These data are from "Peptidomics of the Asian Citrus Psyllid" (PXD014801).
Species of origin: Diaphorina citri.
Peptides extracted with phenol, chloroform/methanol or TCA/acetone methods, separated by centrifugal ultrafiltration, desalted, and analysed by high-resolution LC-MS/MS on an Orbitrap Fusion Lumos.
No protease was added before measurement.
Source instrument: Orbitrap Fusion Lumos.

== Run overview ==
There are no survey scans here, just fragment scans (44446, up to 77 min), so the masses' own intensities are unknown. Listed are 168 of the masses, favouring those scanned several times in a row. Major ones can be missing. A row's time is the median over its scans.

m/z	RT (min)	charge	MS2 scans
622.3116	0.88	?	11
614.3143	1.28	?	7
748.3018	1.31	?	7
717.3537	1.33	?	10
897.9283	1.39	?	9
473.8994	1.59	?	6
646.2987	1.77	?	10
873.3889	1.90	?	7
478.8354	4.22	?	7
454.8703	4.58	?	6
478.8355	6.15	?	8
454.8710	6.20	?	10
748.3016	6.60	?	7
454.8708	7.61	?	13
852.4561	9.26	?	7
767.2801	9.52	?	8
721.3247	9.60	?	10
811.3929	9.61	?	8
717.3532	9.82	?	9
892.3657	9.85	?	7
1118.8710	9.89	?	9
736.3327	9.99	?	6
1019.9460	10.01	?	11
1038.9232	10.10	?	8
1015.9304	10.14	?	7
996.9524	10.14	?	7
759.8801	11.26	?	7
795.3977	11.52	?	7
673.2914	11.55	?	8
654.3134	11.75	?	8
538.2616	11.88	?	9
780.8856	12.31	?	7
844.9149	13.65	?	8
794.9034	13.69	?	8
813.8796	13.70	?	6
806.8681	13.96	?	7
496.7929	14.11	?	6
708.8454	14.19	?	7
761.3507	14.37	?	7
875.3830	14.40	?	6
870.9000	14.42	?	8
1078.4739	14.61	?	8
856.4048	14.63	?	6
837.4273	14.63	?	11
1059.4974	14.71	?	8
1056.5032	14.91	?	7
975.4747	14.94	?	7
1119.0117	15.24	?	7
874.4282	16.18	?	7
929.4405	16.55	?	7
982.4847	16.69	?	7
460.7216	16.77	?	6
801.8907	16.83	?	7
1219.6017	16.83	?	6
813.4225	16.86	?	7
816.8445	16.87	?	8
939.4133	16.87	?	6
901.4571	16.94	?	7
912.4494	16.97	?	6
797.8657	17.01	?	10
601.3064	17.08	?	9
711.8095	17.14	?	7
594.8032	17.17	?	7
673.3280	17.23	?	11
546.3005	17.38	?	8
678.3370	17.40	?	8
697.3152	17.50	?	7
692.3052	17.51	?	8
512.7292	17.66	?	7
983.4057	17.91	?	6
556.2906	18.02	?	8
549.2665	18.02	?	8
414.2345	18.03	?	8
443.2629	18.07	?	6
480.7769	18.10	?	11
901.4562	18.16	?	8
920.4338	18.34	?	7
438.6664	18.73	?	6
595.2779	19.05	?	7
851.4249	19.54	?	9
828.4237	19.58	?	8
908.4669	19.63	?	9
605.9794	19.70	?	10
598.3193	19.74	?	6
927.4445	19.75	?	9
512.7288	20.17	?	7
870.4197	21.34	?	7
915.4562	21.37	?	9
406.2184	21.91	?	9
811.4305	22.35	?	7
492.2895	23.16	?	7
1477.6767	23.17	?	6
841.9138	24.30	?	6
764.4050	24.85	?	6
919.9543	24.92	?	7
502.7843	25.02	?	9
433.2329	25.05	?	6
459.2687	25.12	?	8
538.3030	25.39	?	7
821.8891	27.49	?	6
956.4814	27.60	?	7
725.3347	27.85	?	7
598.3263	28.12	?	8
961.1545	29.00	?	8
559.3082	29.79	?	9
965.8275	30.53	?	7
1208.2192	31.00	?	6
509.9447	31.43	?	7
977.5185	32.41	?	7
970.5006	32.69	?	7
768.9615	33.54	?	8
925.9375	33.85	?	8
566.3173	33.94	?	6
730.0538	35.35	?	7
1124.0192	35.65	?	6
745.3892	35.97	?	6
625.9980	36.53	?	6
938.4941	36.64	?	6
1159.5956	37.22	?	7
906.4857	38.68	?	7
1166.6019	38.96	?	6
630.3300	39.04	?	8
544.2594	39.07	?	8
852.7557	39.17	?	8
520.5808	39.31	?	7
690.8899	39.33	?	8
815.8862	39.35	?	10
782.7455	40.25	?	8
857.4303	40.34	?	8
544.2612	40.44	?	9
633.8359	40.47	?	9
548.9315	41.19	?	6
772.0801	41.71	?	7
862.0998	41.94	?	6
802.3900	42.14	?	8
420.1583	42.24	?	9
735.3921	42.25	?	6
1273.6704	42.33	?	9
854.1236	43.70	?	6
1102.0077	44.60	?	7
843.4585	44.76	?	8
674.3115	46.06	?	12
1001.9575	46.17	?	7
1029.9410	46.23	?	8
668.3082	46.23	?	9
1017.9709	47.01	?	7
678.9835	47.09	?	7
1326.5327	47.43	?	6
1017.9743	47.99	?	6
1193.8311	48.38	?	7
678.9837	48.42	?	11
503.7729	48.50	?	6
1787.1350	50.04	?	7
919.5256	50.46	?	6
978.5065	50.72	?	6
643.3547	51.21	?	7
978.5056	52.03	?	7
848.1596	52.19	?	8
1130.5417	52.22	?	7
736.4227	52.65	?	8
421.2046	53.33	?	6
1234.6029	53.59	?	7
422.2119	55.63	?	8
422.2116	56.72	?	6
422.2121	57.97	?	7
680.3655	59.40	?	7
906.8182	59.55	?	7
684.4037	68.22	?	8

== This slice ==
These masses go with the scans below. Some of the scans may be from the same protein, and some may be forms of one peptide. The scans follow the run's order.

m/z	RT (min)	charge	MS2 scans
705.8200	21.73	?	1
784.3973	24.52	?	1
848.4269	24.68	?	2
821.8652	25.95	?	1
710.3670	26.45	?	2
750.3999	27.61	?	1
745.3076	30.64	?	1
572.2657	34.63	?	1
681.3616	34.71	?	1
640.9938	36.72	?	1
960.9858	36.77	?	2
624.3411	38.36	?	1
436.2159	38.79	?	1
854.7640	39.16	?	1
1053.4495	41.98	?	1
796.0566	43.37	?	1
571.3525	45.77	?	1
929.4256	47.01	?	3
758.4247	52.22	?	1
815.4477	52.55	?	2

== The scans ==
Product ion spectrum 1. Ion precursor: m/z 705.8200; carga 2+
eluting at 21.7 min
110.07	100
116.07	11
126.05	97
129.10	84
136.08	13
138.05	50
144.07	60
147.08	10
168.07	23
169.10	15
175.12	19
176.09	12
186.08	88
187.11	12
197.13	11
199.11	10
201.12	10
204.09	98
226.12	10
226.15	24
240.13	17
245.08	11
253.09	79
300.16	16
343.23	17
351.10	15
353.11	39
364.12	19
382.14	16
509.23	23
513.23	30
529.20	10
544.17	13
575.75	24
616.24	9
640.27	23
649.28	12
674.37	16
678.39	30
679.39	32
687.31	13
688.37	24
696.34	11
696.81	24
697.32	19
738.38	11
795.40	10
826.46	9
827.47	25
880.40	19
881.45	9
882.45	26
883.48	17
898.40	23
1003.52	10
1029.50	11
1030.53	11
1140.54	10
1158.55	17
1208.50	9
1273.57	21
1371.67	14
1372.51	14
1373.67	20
Suggested sequence: HDEFSGPKHDEL (0.99)
Protein: peptidylprolyl isomerase (LOC103521664, A0A1S3DPH7)
Explained peaks: 110.07 Imm-H, 253.09 b2, 513.23 y4, 696.81 precursor-H2O++, 575.75 b10++, 898.40 b8, 640.27 b11++, 509.23 b9-H2O++, 1273.57 y11, 880.40 b8-H2O, 364.12 b3-H2O, 1158.55 y10, 382.14 b3, 1029.50 y9, 738.38 y6, 795.40 y7, 1140.54 y10-H2O, 529.20 b4, 616.24 b5

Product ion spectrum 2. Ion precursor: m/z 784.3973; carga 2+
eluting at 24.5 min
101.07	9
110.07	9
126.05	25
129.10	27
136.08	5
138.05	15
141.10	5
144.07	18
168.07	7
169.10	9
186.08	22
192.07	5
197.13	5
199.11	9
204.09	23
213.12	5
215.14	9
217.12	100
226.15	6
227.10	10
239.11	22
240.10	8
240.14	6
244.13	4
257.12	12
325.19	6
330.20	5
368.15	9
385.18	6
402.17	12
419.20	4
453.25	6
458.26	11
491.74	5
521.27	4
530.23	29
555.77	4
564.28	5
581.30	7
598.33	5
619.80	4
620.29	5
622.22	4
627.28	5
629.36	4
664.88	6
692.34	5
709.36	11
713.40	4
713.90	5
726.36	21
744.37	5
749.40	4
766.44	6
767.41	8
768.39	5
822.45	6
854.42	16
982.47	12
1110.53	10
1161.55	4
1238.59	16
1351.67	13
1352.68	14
Suggested sequence: THYQPVQQQQLPT (0.99)
Protein: LOW QUALITY PROTEIN: titin (LOC103524768, A0A3Q0IN52)
Explained peaks: 217.12 y2, 530.23 b4, 239.11 b2, 726.36 b6, 854.42 b7, 1238.59 b10, 1352.68 b11 13C, 1351.67 b11, 982.47 b8, 402.17 b3, 257.12 int. QQ, 458.26 y4, 709.36 int. PVQQQQ, 1110.53 b9, 110.07 Imm-H, 199.11 y2-H2O, 101.07 Imm-Q, 581.30 int. PVQQQ, 325.19 int. QPV, 136.08 Imm-Y, 330.20 y3, 197.13 int. PV, 491.74 b8++, 627.28 b5, 555.77 b9++, 619.80 b10++, 419.20 b7-NH3++

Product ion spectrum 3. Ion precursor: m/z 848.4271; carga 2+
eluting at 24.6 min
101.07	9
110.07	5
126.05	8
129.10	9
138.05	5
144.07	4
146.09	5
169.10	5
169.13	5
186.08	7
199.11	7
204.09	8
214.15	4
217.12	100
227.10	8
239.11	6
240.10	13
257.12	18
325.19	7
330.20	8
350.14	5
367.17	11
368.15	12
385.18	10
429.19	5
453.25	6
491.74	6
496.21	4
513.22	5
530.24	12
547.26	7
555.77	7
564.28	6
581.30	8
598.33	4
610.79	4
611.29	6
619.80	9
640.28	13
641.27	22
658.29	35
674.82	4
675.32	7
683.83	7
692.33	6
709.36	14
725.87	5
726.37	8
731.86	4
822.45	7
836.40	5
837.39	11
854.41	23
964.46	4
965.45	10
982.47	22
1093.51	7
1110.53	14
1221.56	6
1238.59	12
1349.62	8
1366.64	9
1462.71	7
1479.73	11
Compared with scan 2, the neutral mass is about 128.06 Da heavier. Recurring here: scan 2's y2 and y3. Shifted by that mass: that scan's b2 to 367.17 (b3 here), b3 to 530.24 (b4 here), b4 to 658.29 (b5 here), b6 to 854.41 (b7 here), b7 to 982.47 (b8 here).
Suggested sequence: QTHYQPVQQQQLPT (0.99)
Protein: LOW QUALITY PROTEIN: titin (LOC103524768, A0A3Q0IN52)
Explained peaks: 217.12 y2, 658.29 b5, 854.41 b7, 641.27 b5-NH3, 982.47 b8, 257.12 int. QQ, 1110.53 b9, 709.36 int. PVQQQQ, 640.28 b5-H2O, 530.24 b4, 1238.59 b10, 837.39 b7-NH3, 367.17 b3, 1479.73 b12, 385.18 int. QQQ, 965.45 b8-NH3, 619.80 b10++, 1366.64 b11, 101.07 a1, 1349.62 b11-NH3, 581.30 int. PVQQQ, 330.20 y3, 199.11 y2-H2O, 675.32 b11-NH3++, 325.19 int. QPV, 1093.51 b9-NH3, 555.77 b9++, 683.83 b11++, 1462.71 b12-NH3, 547.26 b9-NH3++, 239.11 int. TH, 611.29 b10-NH3++, 491.74 b8++, 1221.56 b10-NH3, 836.40 b7-H2O, 350.14 b3-NH3, 429.19 int. HYQ, 110.07 Imm-H, 731.86 b12-NH3++, 964.46 b8-H2O, 610.79 b10-H2O++, 674.82 b11-H2O++

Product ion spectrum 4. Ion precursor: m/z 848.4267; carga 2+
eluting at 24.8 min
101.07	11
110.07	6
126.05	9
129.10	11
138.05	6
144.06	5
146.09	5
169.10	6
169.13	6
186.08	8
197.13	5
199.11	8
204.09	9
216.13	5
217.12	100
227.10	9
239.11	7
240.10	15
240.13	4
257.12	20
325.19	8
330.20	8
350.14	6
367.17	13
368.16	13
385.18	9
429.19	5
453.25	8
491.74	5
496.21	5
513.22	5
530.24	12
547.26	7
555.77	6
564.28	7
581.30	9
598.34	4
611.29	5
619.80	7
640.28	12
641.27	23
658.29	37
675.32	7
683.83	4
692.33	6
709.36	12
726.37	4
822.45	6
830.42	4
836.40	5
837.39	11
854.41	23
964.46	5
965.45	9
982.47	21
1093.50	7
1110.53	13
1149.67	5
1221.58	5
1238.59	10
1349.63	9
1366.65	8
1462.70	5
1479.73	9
The same precursor as scan 3 and at about the same time. Shared peaks include that scan's b9++, b10, b10++, b11, b11++, b12, y2 and y3.
Suggested sequence: QTHYQPVQQQQLPT (0.99)
Protein: LOW QUALITY PROTEIN: titin (LOC103524768, A0A3Q0IN52)
Explained peaks: 217.12 y2, 658.29 b5, 641.27 b5-NH3, 854.41 b7, 982.47 b8, 257.12 int. QQ, 367.17 b3, 1110.53 b9, 709.36 int. PVQQQQ, 530.24 b4, 640.28 b5-H2O, 837.39 b7-NH3, 101.07 a1, 1238.59 b10, 1349.63 b11-NH3, 965.45 b8-NH3, 385.18 int. QQQ, 1479.73 b12, 581.30 int. PVQQQ, 330.20 y3, 325.19 int. QPV, 199.11 y2-H2O, 1366.65 b11, 1093.50 b9-NH3, 239.11 int. TH, 619.80 b10++, 547.26 b9-NH3++, 675.32 b11-NH3++, 169.13 int. PV-CO, 110.07 Imm-H, 350.14 b3-NH3, 555.77 b9++, 1462.70 b12-NH3, 836.40 b7-H2O, 429.19 int. HYQ, 491.74 b8++, 964.46 b8-H2O, 197.13 int. PV, 611.29 b10-NH3++, 683.83 b11++

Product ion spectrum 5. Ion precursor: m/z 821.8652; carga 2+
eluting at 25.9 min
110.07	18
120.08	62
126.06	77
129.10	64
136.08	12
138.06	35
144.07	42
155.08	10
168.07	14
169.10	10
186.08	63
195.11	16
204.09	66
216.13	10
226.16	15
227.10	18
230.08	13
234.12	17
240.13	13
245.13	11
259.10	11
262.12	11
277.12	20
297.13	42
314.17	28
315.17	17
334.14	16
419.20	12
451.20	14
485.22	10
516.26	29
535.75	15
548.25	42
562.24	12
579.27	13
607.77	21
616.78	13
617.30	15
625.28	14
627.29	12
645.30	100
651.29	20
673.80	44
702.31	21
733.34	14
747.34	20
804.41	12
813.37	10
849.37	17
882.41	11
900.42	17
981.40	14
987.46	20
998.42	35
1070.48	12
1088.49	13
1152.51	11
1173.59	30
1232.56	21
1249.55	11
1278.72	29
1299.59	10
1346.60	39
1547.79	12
Suggested sequence: PPPSHEPGTSTSGNFM (0.99)
Protein: SHC-transforming protein 1 (LOC103509874, A0A1S3D261)
Explained peaks: 645.30 b6, 120.08 Imm-F, 673.80 b14++, 548.25 int. PPSHE, 297.13 y2, 1346.60 b14, 998.42 y10, 516.26 b5, 607.77 b13-H2O++, 1232.56 b13, 987.46 b10, 747.34 b15++, 110.07 Imm-H, 900.42 b9, 195.11 b2, 617.30 a6, 535.75 b11-H2O++, 451.20 int. PSHE, 981.40 y10-NH3, 579.27 b12-H2O++, 1088.49 b11, 616.78 b13++, 1070.48 b11-H2O, 627.29 b6-H2O, 419.20 int. PPSH, 259.10 int. SGN, 882.41 b9-H2O, 485.22 b10-H2O++

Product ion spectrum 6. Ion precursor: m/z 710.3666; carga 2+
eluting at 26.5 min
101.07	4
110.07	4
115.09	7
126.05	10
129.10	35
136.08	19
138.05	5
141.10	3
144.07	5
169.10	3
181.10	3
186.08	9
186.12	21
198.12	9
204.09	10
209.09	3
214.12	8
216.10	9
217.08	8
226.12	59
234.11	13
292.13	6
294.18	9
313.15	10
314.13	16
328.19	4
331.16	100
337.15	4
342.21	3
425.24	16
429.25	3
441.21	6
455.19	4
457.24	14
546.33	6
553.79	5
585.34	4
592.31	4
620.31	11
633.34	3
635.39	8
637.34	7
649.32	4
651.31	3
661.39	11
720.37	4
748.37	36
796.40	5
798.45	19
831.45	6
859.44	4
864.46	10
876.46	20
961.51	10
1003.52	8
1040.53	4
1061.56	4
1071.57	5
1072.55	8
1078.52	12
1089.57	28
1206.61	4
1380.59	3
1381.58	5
Suggested sequence: NVKPPVYYQPQS (0.99)
Protein: Uncharacterized protein LOC103508462 isoform X1 (LOC103508462, A0A3Q0IWU5)
Explained peaks: 331.16 y3, 226.12 int. QP, 748.37 int. PPVYYQ, 1089.57 b9, 186.12 a2, 798.45 b7, 136.08 Imm-Y, 314.13 y3-NH3, 457.24 int. PPVY, 234.11 y2, 1078.52 y9, 620.31 int. PPVYY, 313.15 y3-H2O, 961.51 b8, 198.12 int. QP-CO, 294.18 int. PPV, 216.10 y2-H2O, 214.12 b2, 635.39 b6, 1072.55 b9-NH3, 217.08 y2-NH3, 292.13 int. YQ, 441.21 y4-H2O, 1071.57 b9-H2O, 101.07 Imm-Q, 1206.61 y10, 455.19 int. YYQ, 651.31 int. PVYYQ, 342.21 b3

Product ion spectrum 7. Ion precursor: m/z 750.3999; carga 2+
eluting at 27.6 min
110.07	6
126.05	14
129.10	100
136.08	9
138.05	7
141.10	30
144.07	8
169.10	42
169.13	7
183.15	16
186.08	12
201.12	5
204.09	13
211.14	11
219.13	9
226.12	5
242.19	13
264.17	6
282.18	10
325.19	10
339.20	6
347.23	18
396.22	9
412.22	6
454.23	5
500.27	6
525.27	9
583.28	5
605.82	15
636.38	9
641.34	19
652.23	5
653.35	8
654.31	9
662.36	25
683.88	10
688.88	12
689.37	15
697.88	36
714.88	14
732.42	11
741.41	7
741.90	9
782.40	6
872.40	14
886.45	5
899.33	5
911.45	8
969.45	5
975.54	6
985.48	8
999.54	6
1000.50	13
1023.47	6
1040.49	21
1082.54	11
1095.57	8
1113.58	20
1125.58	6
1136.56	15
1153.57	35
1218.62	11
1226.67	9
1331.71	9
Suggested sequence: APLNEEKEELKLS (0.99)
Protein: Uncharacterized protein LOC103508667 (LOC103508667, A0A1S3D051)
Explained peaks: 169.10 b2, 697.88 b12++, 1153.57 b10, 141.10 a2, 1040.49 b9, 641.34 b11++, 347.23 y3, 183.15 int. PL-CO, 689.37 b12-H2O++ 13C, 714.88 y12++, 242.19 int. LK, 688.88 b12-H2O++, 211.14 int. PL, 1218.62 y10, 282.18 b3, 325.19 int. PLN, 654.31 b6, 525.27 b5, 396.22 b4, 219.13 y2, 1331.71 y11, 911.45 b8, 500.27 int. KEEL, 264.17 b3-H2O, 782.40 b7, 1125.58 a10, 1023.47 b9-NH3, 975.54 y8, 583.28 int. PLNEE, 454.23 int. PLNE, 201.12 y2-H2O

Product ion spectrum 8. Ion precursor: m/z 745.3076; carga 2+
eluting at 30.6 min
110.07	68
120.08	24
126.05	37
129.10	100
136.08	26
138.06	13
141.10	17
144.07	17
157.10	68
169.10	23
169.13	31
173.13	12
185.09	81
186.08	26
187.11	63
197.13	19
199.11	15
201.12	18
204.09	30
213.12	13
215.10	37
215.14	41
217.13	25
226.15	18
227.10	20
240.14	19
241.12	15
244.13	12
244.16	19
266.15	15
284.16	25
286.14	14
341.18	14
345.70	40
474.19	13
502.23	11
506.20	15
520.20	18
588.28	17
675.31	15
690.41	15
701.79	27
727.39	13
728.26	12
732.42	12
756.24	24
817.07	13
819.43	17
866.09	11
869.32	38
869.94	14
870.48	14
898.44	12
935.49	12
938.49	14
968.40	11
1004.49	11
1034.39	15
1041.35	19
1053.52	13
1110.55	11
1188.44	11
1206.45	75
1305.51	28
Suggested sequence: SPVGDDEDSHLGDF (0.99)
Protein: Uncharacterized protein LOC103515598 (LOC103515598, A0A1S4EJ95)
Explained peaks: 185.09 b2, 1206.45 y11, 157.10 a2, 110.07 Imm-H, 1305.51 y12, 701.79 y13++, 284.16 b3, 120.08 Imm-F, 520.20 b10++, 588.28 y5, 1034.39 y9, 675.31 y6, 266.15 b3-H2O, 341.18 b4, 286.14 int. LGD, 1188.44 y11-H2O

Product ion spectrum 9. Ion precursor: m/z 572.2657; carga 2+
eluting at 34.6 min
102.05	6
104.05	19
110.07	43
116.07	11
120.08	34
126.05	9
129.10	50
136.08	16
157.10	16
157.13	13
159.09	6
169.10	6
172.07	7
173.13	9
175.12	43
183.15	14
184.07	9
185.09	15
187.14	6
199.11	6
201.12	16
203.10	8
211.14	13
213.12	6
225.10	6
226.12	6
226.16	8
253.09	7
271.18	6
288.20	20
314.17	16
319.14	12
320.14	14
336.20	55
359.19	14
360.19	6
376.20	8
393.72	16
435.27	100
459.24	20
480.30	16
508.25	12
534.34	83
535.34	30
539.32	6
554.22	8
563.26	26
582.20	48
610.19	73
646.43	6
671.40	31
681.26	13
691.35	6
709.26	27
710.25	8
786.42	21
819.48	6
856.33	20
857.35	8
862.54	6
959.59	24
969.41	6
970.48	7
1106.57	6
Suggested sequence: [Gln->pyro-Glu]-QDMDHVFLR (0.99)
Protein: Myosuppressin (LOC103511006, A0A1S3D4R9)
Explained peaks: 435.27 y3, 534.34 y4, 610.19 b5, 336.20 y5++, 582.20 a5, 110.07 Imm-H, 175.12 y1, 120.08 Imm-F, 671.40 y5, 709.26 b6, 563.26 precursor-H2O++, 786.42 y6, 856.33 b7, 459.24 y7++, 288.20 y2, 104.05 Imm-M, 393.72 y6++, 681.26 a6, 253.09 int. DH, 969.41 b8, 225.10 int. DH-CO, 271.18 y2-NH3

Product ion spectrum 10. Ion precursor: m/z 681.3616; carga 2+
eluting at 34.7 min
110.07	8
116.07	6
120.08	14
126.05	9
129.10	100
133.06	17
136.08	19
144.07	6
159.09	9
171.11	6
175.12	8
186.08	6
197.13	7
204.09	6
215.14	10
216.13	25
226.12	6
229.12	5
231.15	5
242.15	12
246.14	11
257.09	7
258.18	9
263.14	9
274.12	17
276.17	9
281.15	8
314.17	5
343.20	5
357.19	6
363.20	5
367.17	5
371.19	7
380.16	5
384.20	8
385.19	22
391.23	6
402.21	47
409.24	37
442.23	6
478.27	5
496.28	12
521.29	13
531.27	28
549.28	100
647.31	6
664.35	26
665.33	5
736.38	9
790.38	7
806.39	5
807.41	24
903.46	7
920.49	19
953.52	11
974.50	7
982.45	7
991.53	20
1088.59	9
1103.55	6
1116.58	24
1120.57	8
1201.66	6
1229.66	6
Suggested sequence: AGLEALARNGYLN (0.99)
Protein: Uncharacterized protein LOC103508462 isoform X1 (LOC103508462, A0A3Q0IWU5)
Explained peaks: 1116.58 b11, 807.41 y7, 991.53 y9, 920.49 y8, 136.08 Imm-Y, 133.06 y1, 242.15 b3, 246.14 y2, 953.52 b10, 736.38 y6, 1088.59 a11, 1120.57 y10, 974.50 y9-NH3, 371.19 b4, 903.46 y8-NH3, 790.38 y7-NH3, 442.23 b5, 1229.66 b12, 1201.66 a12, 1103.55 y10-NH3, 343.20 a4, 229.12 y2-NH3, 314.17 int. LEA

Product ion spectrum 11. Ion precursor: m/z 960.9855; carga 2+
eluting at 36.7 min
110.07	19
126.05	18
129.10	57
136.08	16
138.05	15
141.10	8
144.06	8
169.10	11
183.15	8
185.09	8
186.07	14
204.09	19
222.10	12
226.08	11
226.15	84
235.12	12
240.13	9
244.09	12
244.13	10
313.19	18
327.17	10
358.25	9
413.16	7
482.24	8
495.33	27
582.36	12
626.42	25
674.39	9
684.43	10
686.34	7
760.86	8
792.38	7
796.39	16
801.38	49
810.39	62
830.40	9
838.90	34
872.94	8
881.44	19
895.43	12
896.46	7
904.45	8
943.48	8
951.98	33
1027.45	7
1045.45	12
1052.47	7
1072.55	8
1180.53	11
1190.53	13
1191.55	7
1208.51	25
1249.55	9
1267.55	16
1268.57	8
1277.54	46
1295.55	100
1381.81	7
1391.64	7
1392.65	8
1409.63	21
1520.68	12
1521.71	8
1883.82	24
Suggested sequence: ENSGADDRLSYSPKVGLL (0.99)
Protein: Cytokine-like nuclear factor N-PAC (LOC103524084, A0A3Q0JQD8)
Explained peaks: 1295.55 b12, 226.15 int. PK, 810.39 b15++, 801.38 b15-H2O++, 1277.54 b12-H2O, 838.90 b16++, 951.98 precursor-H2O++, 495.33 int. PKVGL, 1208.51 b11, 626.42 y6, 313.19 int. SPK, 1267.55 a12, 136.08 Imm-Y, 1045.45 b10, 895.43 b17++, 244.09 b2, 1520.68 b14, 226.08 b2-H2O, 1180.53 a11, 674.39 y12++, 830.40 b16-NH3++, 760.86 b14++, 185.09 int. SP, 896.46 y17++, 1027.45 b10-H2O

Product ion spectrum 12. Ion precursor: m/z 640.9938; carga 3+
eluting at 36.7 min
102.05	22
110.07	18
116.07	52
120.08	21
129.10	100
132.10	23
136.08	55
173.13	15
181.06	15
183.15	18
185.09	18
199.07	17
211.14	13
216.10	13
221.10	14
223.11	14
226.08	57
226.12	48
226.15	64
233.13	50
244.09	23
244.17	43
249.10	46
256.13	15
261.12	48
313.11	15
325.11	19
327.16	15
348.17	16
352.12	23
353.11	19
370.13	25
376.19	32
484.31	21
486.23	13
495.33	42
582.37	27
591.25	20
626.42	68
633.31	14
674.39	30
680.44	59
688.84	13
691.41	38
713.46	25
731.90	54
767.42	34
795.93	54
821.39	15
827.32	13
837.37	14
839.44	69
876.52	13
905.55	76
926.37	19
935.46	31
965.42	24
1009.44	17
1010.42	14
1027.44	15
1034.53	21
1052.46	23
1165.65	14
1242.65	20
The same neutral mass as scan 11, in a different charge state and at about the same time. Recurring here: that scan's b2, y6 and y12++.
Suggested sequence: ENSGADDRLSYSPKVGLL (0.99)
Protein: Cytokine-like nuclear factor N-PAC (LOC103524084, A0A3Q0JQD8)
Explained peaks: 839.44 y16++, 626.42 y6, 226.08 b2-H2O, 136.08 Imm-Y, 731.90 y13++, 795.93 y15++, 495.33 int. PKVGL, 767.42 y14++, 674.39 y12++, 370.13 b4-H2O, 713.46 y7, 132.10 y1, 244.09 b2, 102.05 a1, 1027.44 b10-H2O, 313.11 b3-H2O, 216.10 a2, 876.52 y8, 827.32 b8-H2O

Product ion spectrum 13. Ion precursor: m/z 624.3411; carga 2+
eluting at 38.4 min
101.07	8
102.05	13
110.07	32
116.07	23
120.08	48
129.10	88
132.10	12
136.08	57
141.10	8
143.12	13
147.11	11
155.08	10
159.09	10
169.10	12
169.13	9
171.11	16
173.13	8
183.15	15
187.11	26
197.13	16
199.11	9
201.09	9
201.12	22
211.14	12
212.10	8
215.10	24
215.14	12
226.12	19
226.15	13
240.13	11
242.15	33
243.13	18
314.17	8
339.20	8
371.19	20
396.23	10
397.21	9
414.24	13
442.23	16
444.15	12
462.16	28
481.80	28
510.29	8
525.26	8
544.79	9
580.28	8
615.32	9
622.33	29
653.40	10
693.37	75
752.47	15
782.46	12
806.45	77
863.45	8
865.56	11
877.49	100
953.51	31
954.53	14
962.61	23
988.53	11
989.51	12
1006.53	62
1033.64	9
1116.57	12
Compared with scan 10, the neutral mass is about 114.04 Da lighter. The peaks in common include scan 10's b3, b4, b5, b10 and b11. Moved by the same mass: that scan's y2 to 132.10 (y1 here), y6 to 622.33 (y5 here), y7 to 693.37 (y6 here), y8 to 806.45 (y7 here), y9 to 877.49 (y8 here).
Suggested sequence: AGLEALARNGYL (0.99)
Protein: Uncharacterized protein LOC103508462 isoform X1 (LOC103508462, A0A3Q0IWU5)
Explained peaks: 877.49 y8, 806.45 y7, 693.37 y6, 1006.53 y9, 136.08 Imm-Y, 242.15 b3, 953.51 b10, 622.33 y5, 371.19 b4, 243.13 int. LE, 442.23 b5, 171.11 int. GL, 102.05 Imm-E, 143.12 int. GL-CO, 215.14 int. LE-CO, 782.46 b8, 132.10 y1, 1116.57 b11, 201.09 int. EA, 314.17 int. LEA, 101.07 a2

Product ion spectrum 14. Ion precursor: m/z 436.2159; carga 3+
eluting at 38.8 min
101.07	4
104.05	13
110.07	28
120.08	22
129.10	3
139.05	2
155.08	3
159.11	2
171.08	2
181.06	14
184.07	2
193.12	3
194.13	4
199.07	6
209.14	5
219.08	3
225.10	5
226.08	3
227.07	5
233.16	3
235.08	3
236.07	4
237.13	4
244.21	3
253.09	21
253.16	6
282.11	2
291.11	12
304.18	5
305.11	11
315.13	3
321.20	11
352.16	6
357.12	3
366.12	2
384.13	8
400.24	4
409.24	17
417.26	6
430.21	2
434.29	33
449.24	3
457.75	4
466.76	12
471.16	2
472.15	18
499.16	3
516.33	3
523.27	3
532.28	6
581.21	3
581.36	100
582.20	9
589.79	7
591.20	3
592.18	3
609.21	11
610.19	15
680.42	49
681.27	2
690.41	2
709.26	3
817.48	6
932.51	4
Suggested sequence: QDMDHVFLRF-[Amidated] (0.99)
Protein: Myosuppressin (LOC103511006, A0A1S3D4R9)
Explained peaks: 581.36 y4, 680.42 y5, 434.29 y3, 110.07 Imm-H, 120.08 Imm-F, 253.09 int. DH, 472.15 b4-H2O, 409.24 y6++, 610.19 b5-NH3, 104.05 Imm-M, 466.76 y7++, 305.11 b5-H2O++, 321.20 y2, 609.21 b5-H2O, 384.13 int. MDH, 589.79 y9++, 532.28 y8++, 417.26 y3-NH3, 817.48 y6, 352.16 int. DHV, 209.14 int. HV-CO, 227.07 b2-NH3, 225.10 int. DH-CO, 304.18 y2-NH3, 237.13 int. HV, 932.51 y7, 101.07 a1, 457.75 y7-H2O++, 226.08 b2-H2O, 499.16 int. DMDH, 709.26 b6-NH3, 523.27 y8-H2O++, 357.12 b3-H2O, 516.33 int. VFLR, 430.21 precursor-H2O+++

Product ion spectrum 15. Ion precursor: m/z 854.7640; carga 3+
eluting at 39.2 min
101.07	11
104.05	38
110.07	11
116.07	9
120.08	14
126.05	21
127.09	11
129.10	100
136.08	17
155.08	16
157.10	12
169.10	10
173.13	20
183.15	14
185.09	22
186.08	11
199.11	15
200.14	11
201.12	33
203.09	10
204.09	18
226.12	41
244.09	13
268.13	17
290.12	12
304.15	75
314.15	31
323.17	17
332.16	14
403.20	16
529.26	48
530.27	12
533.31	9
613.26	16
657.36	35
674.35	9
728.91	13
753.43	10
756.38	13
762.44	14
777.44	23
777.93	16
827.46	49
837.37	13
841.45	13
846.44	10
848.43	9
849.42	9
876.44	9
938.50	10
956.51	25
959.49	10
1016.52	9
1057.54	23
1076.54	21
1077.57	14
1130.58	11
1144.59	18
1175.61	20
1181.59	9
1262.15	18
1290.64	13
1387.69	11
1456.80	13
Suggested sequence: LSMAMDSLKVVDQSTEGLKPQPST (0.99)
Protein: Uncharacterized protein LOC113470588 (LOC113470588, A0A3Q0J8Z6)
Explained peaks: 304.15 y3, 827.46 y8, 529.26 y5, 226.12 int. PQ, 104.05 Imm-M, 657.36 y6, 201.12 b2, 314.15 b3-H2O, 956.51 y9, 1057.54 y10, 185.09 int. PS, 1076.54 b10, 1175.61 b11, 173.13 a2, 1144.59 y11, 323.17 int. PQP, 403.20 b4, 332.16 b3, 1290.64 b12, 244.09 int. DQ, 290.12 int. SMA, 530.27 b10-NH3++, 157.10 int. PS-CO, 1387.69 y13, 101.07 Imm-Q, 753.43 y7-NH3, 203.09 int. MA, 938.50 y9-H2O, 1181.59 y22++

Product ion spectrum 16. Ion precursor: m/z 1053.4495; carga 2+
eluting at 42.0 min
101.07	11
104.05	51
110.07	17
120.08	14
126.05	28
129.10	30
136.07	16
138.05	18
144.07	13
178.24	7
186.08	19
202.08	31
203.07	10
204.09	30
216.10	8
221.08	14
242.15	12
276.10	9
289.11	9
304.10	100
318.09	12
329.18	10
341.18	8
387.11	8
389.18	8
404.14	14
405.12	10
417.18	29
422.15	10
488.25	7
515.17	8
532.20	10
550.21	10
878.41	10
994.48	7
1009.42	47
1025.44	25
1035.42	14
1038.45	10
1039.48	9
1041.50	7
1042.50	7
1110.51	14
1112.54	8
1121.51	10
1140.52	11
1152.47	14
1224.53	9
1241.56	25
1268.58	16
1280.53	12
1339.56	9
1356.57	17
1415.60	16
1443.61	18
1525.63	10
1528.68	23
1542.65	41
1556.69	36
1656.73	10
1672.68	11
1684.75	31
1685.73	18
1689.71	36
Suggested sequence: DGMIFGEDMRQYLQSNSD (0.99)
Protein: Uncharacterized protein LOC103508462 isoform X1 (LOC103508462, A0A3Q0IWU5)
Explained peaks: 304.10 b3, 104.05 Imm-M, 1542.65 y13, 1556.69 b13, 1689.71 y14, 202.08 int. SN, 1684.75 b14, 417.18 b4, 1241.56 y10, 1528.68 a13, 1443.61 b12, 1356.57 y11, 1415.60 a12, 136.07 Imm-Y, 221.08 y2, 1152.47 b10, 120.08 Imm-F, 404.14 y4-H2O, 1110.51 y9, 318.09 y3-NH3, 242.15 int. LQ, 1280.53 b11, 1672.68 y14-NH3, 101.07 Imm-Q, 1525.63 y13-NH3, 550.21 y5, 405.12 y4-NH3, 532.20 y5-H2O, 203.07 y2-H2O, 329.18 int. LQS, 422.15 y4, 1224.53 y10-NH3, 289.11 int. SNS, 1339.56 y11-NH3, 276.10 a3, 216.10 int. QS, 389.18 a4

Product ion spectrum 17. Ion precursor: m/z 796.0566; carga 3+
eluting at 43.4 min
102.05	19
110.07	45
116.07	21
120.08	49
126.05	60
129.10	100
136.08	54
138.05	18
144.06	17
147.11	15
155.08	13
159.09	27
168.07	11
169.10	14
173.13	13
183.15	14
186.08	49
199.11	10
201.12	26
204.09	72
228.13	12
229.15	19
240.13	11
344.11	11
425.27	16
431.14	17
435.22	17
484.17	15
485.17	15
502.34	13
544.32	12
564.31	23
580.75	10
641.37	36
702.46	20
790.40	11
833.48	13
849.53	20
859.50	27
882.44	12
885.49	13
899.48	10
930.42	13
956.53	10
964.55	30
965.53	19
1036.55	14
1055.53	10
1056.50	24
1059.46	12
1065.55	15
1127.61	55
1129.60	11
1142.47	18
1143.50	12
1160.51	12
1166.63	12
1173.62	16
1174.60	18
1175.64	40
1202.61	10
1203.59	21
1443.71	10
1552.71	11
Suggested sequence: [Acetyl]-ADDSWKNAETVYDFTVKNIK (0.99)
Protein: Glutathione peroxidase (LOC103505868, A0A1S3CVB6)
Explained peaks: 129.10 y1-H2O, 1127.61 y9, 136.08 Imm-Y, 120.08 Imm-F, 964.55 y8, 159.09 Imm-W, 564.31 y9++, 849.53 y7, 702.46 y6, 102.05 Imm-E, 1142.47 b10-H2O, 431.14 b4, 425.27 y7++, 147.11 y1, 885.49 y15++, 502.34 y4, 1160.51 b10, 344.11 b3, 790.40 precursor-NH3+++, 580.75 b10++

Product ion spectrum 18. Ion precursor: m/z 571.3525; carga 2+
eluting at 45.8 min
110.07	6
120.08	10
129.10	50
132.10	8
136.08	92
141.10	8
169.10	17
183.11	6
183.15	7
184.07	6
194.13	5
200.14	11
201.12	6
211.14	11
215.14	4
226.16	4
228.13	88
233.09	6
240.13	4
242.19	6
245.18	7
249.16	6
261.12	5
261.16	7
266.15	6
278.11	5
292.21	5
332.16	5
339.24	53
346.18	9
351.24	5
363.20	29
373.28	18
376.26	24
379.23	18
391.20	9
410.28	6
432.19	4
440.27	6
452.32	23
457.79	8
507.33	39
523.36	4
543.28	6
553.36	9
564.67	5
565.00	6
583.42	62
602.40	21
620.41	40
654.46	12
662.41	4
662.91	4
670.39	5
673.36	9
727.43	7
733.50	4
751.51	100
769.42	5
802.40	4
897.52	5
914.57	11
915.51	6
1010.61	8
Suggested sequence: GGLYPAPLKIL (0.98)
Protein: enoyl-CoA hydratase (LOC103508490, A0A1S3D1B5)
Explained peaks: 751.51 y7, 136.08 Imm-Y, 228.13 b3, 583.42 y5, 339.24 int. PLK, 620.41 int. PAPLKI, 507.33 int. PAPLK, 363.20 a4, 376.26 y7++, 452.32 int. PLKI, 373.28 y3, 379.23 int. PAPL, 169.10 int. PA, 654.46 y6, 211.14 int. PL, 914.57 y8, 200.14 a3, 391.20 b4, 132.10 y1, 141.10 int. PA-CO, 457.79 y8++, 1010.61 b10, 245.18 y2, 183.15 int. PL-CO, 266.15 int. PAP, 410.28 int. APLK, 242.19 int. LK, 292.21 y5++, 261.12 int. YP, 769.42 b8, 897.52 b9, 332.16 int. YPA

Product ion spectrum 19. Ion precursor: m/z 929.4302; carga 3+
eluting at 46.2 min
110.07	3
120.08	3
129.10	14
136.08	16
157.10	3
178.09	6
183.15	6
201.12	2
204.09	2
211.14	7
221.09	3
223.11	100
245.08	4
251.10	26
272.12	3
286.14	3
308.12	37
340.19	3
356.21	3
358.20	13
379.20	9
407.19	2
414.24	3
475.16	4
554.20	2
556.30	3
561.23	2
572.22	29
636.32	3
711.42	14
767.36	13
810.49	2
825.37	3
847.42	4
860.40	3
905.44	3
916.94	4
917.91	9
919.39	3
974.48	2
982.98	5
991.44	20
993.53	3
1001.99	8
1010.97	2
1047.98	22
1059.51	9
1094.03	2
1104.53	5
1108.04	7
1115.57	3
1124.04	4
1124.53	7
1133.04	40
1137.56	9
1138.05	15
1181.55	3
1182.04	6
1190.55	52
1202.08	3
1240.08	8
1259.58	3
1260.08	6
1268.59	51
Suggested sequence: SYGVDGLIFGEDMRRYLQNPPDED (0.90)
Protein: Uncharacterized protein LOC103508462 isoform X1 (LOC103508462, A0A3Q0IWU5)
Explained peaks: 223.11 a2, 1190.55 y20++, 1268.59 y22++, 1133.04 y19++, 308.12 b3, 572.22 y5, 251.10 b2, 1047.98 y17++, 991.44 y16++, 136.08 Imm-Y, 129.10 int. GV-CO, 767.36 y12++, 379.20 a4, 917.91 y15++, 1240.08 y21++, 1108.04 b19++, 1124.53 y19-NH3++, 1260.08 y22-NH3++, 1182.04 y20-NH3++, 1104.53 y18++, 1124.04 y19-H2O++, 245.08 y2-H2O, 475.16 y4, 1259.58 y22-H2O++, 157.10 int. GV, 120.08 Imm-F, 286.14 int. DGL, 221.09 int. YG, 1181.55 y20-H2O++, 272.12 int. GVD, 407.19 b4, 561.23 b6-H2O

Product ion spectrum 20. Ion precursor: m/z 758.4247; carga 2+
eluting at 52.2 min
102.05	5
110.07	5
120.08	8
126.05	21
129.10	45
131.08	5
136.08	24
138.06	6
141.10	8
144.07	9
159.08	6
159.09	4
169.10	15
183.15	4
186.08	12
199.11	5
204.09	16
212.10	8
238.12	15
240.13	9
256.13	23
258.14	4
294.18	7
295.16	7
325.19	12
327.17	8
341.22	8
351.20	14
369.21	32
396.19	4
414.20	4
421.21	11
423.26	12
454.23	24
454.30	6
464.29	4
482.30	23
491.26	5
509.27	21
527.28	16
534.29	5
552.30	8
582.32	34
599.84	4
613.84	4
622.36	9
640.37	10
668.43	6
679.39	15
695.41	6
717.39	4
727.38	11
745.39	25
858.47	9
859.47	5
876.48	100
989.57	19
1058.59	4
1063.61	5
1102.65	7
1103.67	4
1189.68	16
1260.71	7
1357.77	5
Suggested sequence: ASPASLIPNIEKYL (0.99)
Protein: Glutathione peroxidase (LOC103505868, A0A1S3CVB6)
Explained peaks: 876.48 y7, 582.32 int. PNIEK, 369.21 int. PASL, 745.39 int. PNIEKY, 454.23 int. PNIE, 136.08 Imm-Y, 256.13 b3, 482.30 int. PASLI, 509.27 b6-H2O, 989.57 y8, 527.28 b6, 1189.68 y10, 679.39 y12++, 238.12 b3-H2O, 169.10 int. PA, 423.26 y3, 325.19 int. IPN, 421.21 int. EKY, 640.37 b7, 858.47 y7-H2O, 622.36 b7-H2O, 240.13 int. EK-H2O, 552.30 y4, 212.10 int. PN, 141.10 int. PA-CO, 327.17 b4, 295.16 y2, 1260.71 y11, 1102.65 y9, 159.08 b2, 859.47 y7-NH3, 534.29 y4-H2O, 1357.77 y12, 102.05 Imm-E, 131.08 a2, 414.20 b5, 396.19 b5-H2O, 258.14 int. EK

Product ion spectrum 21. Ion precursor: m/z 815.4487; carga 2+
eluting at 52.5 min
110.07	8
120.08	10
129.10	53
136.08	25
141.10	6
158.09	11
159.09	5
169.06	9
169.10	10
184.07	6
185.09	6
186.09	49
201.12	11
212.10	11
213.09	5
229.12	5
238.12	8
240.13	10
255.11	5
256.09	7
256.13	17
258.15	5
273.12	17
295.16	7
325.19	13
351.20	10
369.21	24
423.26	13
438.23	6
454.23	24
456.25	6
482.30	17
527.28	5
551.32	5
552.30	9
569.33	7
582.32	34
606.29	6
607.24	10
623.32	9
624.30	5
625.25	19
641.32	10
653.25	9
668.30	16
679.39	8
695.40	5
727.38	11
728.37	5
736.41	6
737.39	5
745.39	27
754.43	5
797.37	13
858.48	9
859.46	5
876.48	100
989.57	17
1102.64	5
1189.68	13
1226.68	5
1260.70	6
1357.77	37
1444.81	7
Against scan 20, the neutral mass is about 114.05 Da heavier. The peaks in common include that scan's y2, y3, y4, y7, y8, y10, y12 and y12++. Shifted by that mass: that scan's b2 to 273.12 (b3 here), b6 to 641.32 (b7 here).
Suggested sequence: NASPASLIPNIEKYL (0.99)
Protein: Glutathione peroxidase (LOC103505868, A0A1S3CVB6)
Explained peaks: 876.48 y7, 186.09 b2, 1357.77 y12, 582.32 int. PNIEK, 745.39 int. PNIEKY, 136.08 Imm-Y, 369.21 int. PASL, 454.23 int. PNIE, 989.57 y8, 482.30 int. PASLI, 273.12 b3, 256.13 int. ASP, 1189.68 y10, 423.26 y3, 325.19 int. IPN, 201.12 int. SL, 158.09 a2, 212.10 int. PN, 240.13 int. EK-H2O, 641.32 b7, 169.10 int. PA, 552.30 y4, 169.06 b2-NH3, 858.48 y7-H2O, 623.32 b7-H2O, 238.12 int. ASP-H2O, 679.39 y12++, 295.16 y2, 256.09 b3-NH3, 1444.81 y13, 185.09 int. SP, 141.10 int. PA-CO, 859.46 y7-NH3, 255.11 b3-H2O, 737.39 b8-NH3, 258.15 int. EK, 624.30 b7-NH3

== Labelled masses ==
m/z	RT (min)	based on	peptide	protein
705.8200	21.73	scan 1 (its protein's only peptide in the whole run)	HDEFSGPKHDEL	peptidylprolyl isomerase (A0A1S3DPH7) (rests on one peptide)
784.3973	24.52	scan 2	THYQPVQQQQLPT	LOW QUALITY PROTEIN: titin (A0A3Q0IN52)
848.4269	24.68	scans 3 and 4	QTHYQPVQQQQLPT	LOW QUALITY PROTEIN: titin (A0A3Q0IN52)
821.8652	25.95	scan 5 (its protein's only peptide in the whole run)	PPPSHEPGTSTSGNFM	SHC-transforming protein 1 (A0A1S3D261) (rests on one peptide)
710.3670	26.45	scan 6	NVKPPVYYQPQS	Uncharacterized protein LOC103508462 isoform X1 (A0A3Q0IWU5)
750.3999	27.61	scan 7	APLNEEKEELKLS	Uncharacterized protein LOC103508667 (A0A1S3D051)
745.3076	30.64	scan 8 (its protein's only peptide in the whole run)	SPVGDDEDSHLGDF	Uncharacterized protein LOC103515598 (A0A1S4EJ95) (rests on one peptide)
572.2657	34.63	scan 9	[Gln->pyro-Glu]-QDMDHVFLR	Myosuppressin (A0A1S3D4R9)
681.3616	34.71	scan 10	AGLEALARNGYLN	Uncharacterized protein LOC103508462 isoform X1 (A0A3Q0IWU5)
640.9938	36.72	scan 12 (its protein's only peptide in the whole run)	ENSGADDRLSYSPKVGLL	Cytokine-like nuclear factor N-PAC (A0A3Q0JQD8) (rests on one peptide)
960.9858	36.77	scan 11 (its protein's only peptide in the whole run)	ENSGADDRLSYSPKVGLL	Cytokine-like nuclear factor N-PAC (A0A3Q0JQD8) (rests on one peptide)
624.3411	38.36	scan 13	AGLEALARNGYL	Uncharacterized protein LOC103508462 isoform X1 (A0A3Q0IWU5)
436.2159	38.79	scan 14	QDMDHVFLRF-[Amidated]	Myosuppressin (A0A1S3D4R9)
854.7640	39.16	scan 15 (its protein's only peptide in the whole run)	LSMAMDSLKVVDQSTEGLKPQPST	Uncharacterized protein LOC113470588 (A0A3Q0J8Z6) (rests on one peptide)
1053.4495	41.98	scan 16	DGMIFGEDMRQYLQSNSD	Uncharacterized protein LOC103508462 isoform X1 (A0A3Q0IWU5)
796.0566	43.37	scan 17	[Acetyl]-ADDSWKNAETVYDFTVKNIK	Glutathione peroxidase (A0A1S3CVB6)
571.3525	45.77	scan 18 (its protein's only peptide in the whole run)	GGLYPAPLKIL	enoyl-CoA hydratase (A0A1S3D1B5) (rests on one peptide)
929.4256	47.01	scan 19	SYGVDGLIFGEDMRRYLQNPPDED	Uncharacterized protein LOC103508462 isoform X1 (A0A3Q0IWU5)
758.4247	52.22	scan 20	ASPASLIPNIEKYL	Glutathione peroxidase (A0A1S3CVB6)
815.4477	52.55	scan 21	NASPASLIPNIEKYL	Glutathione peroxidase (A0A1S3CVB6)

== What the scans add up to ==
- Scans 2, 3 and 4: 2 peptides of LOW QUALITY PROTEIN: titin (LOC103524768, A0A3Q0IN52). These scans cover residues 62-75 of its 4619 residues.
- Scans 6, 10, 13, 16 and 19: 5 peptides of Uncharacterized protein LOC103508462 isoform X1 (LOC103508462, A0A3Q0IWU5). These scans cover residues 57-68, 112-129, 193-216 and 368-380 of its 642 residues.
- Scans 9 and 14: 2 peptides of Myosuppressin (LOC103511006, A0A1S3D4R9). These scans cover residues 86-95 of its 100 residues.
- Scans 17, 20 and 21: 3 peptides of Glutathione peroxidase (LOC103505868, A0A1S3CVB6). These scans cover residues 2-21 and 152-166 of its 166 residues.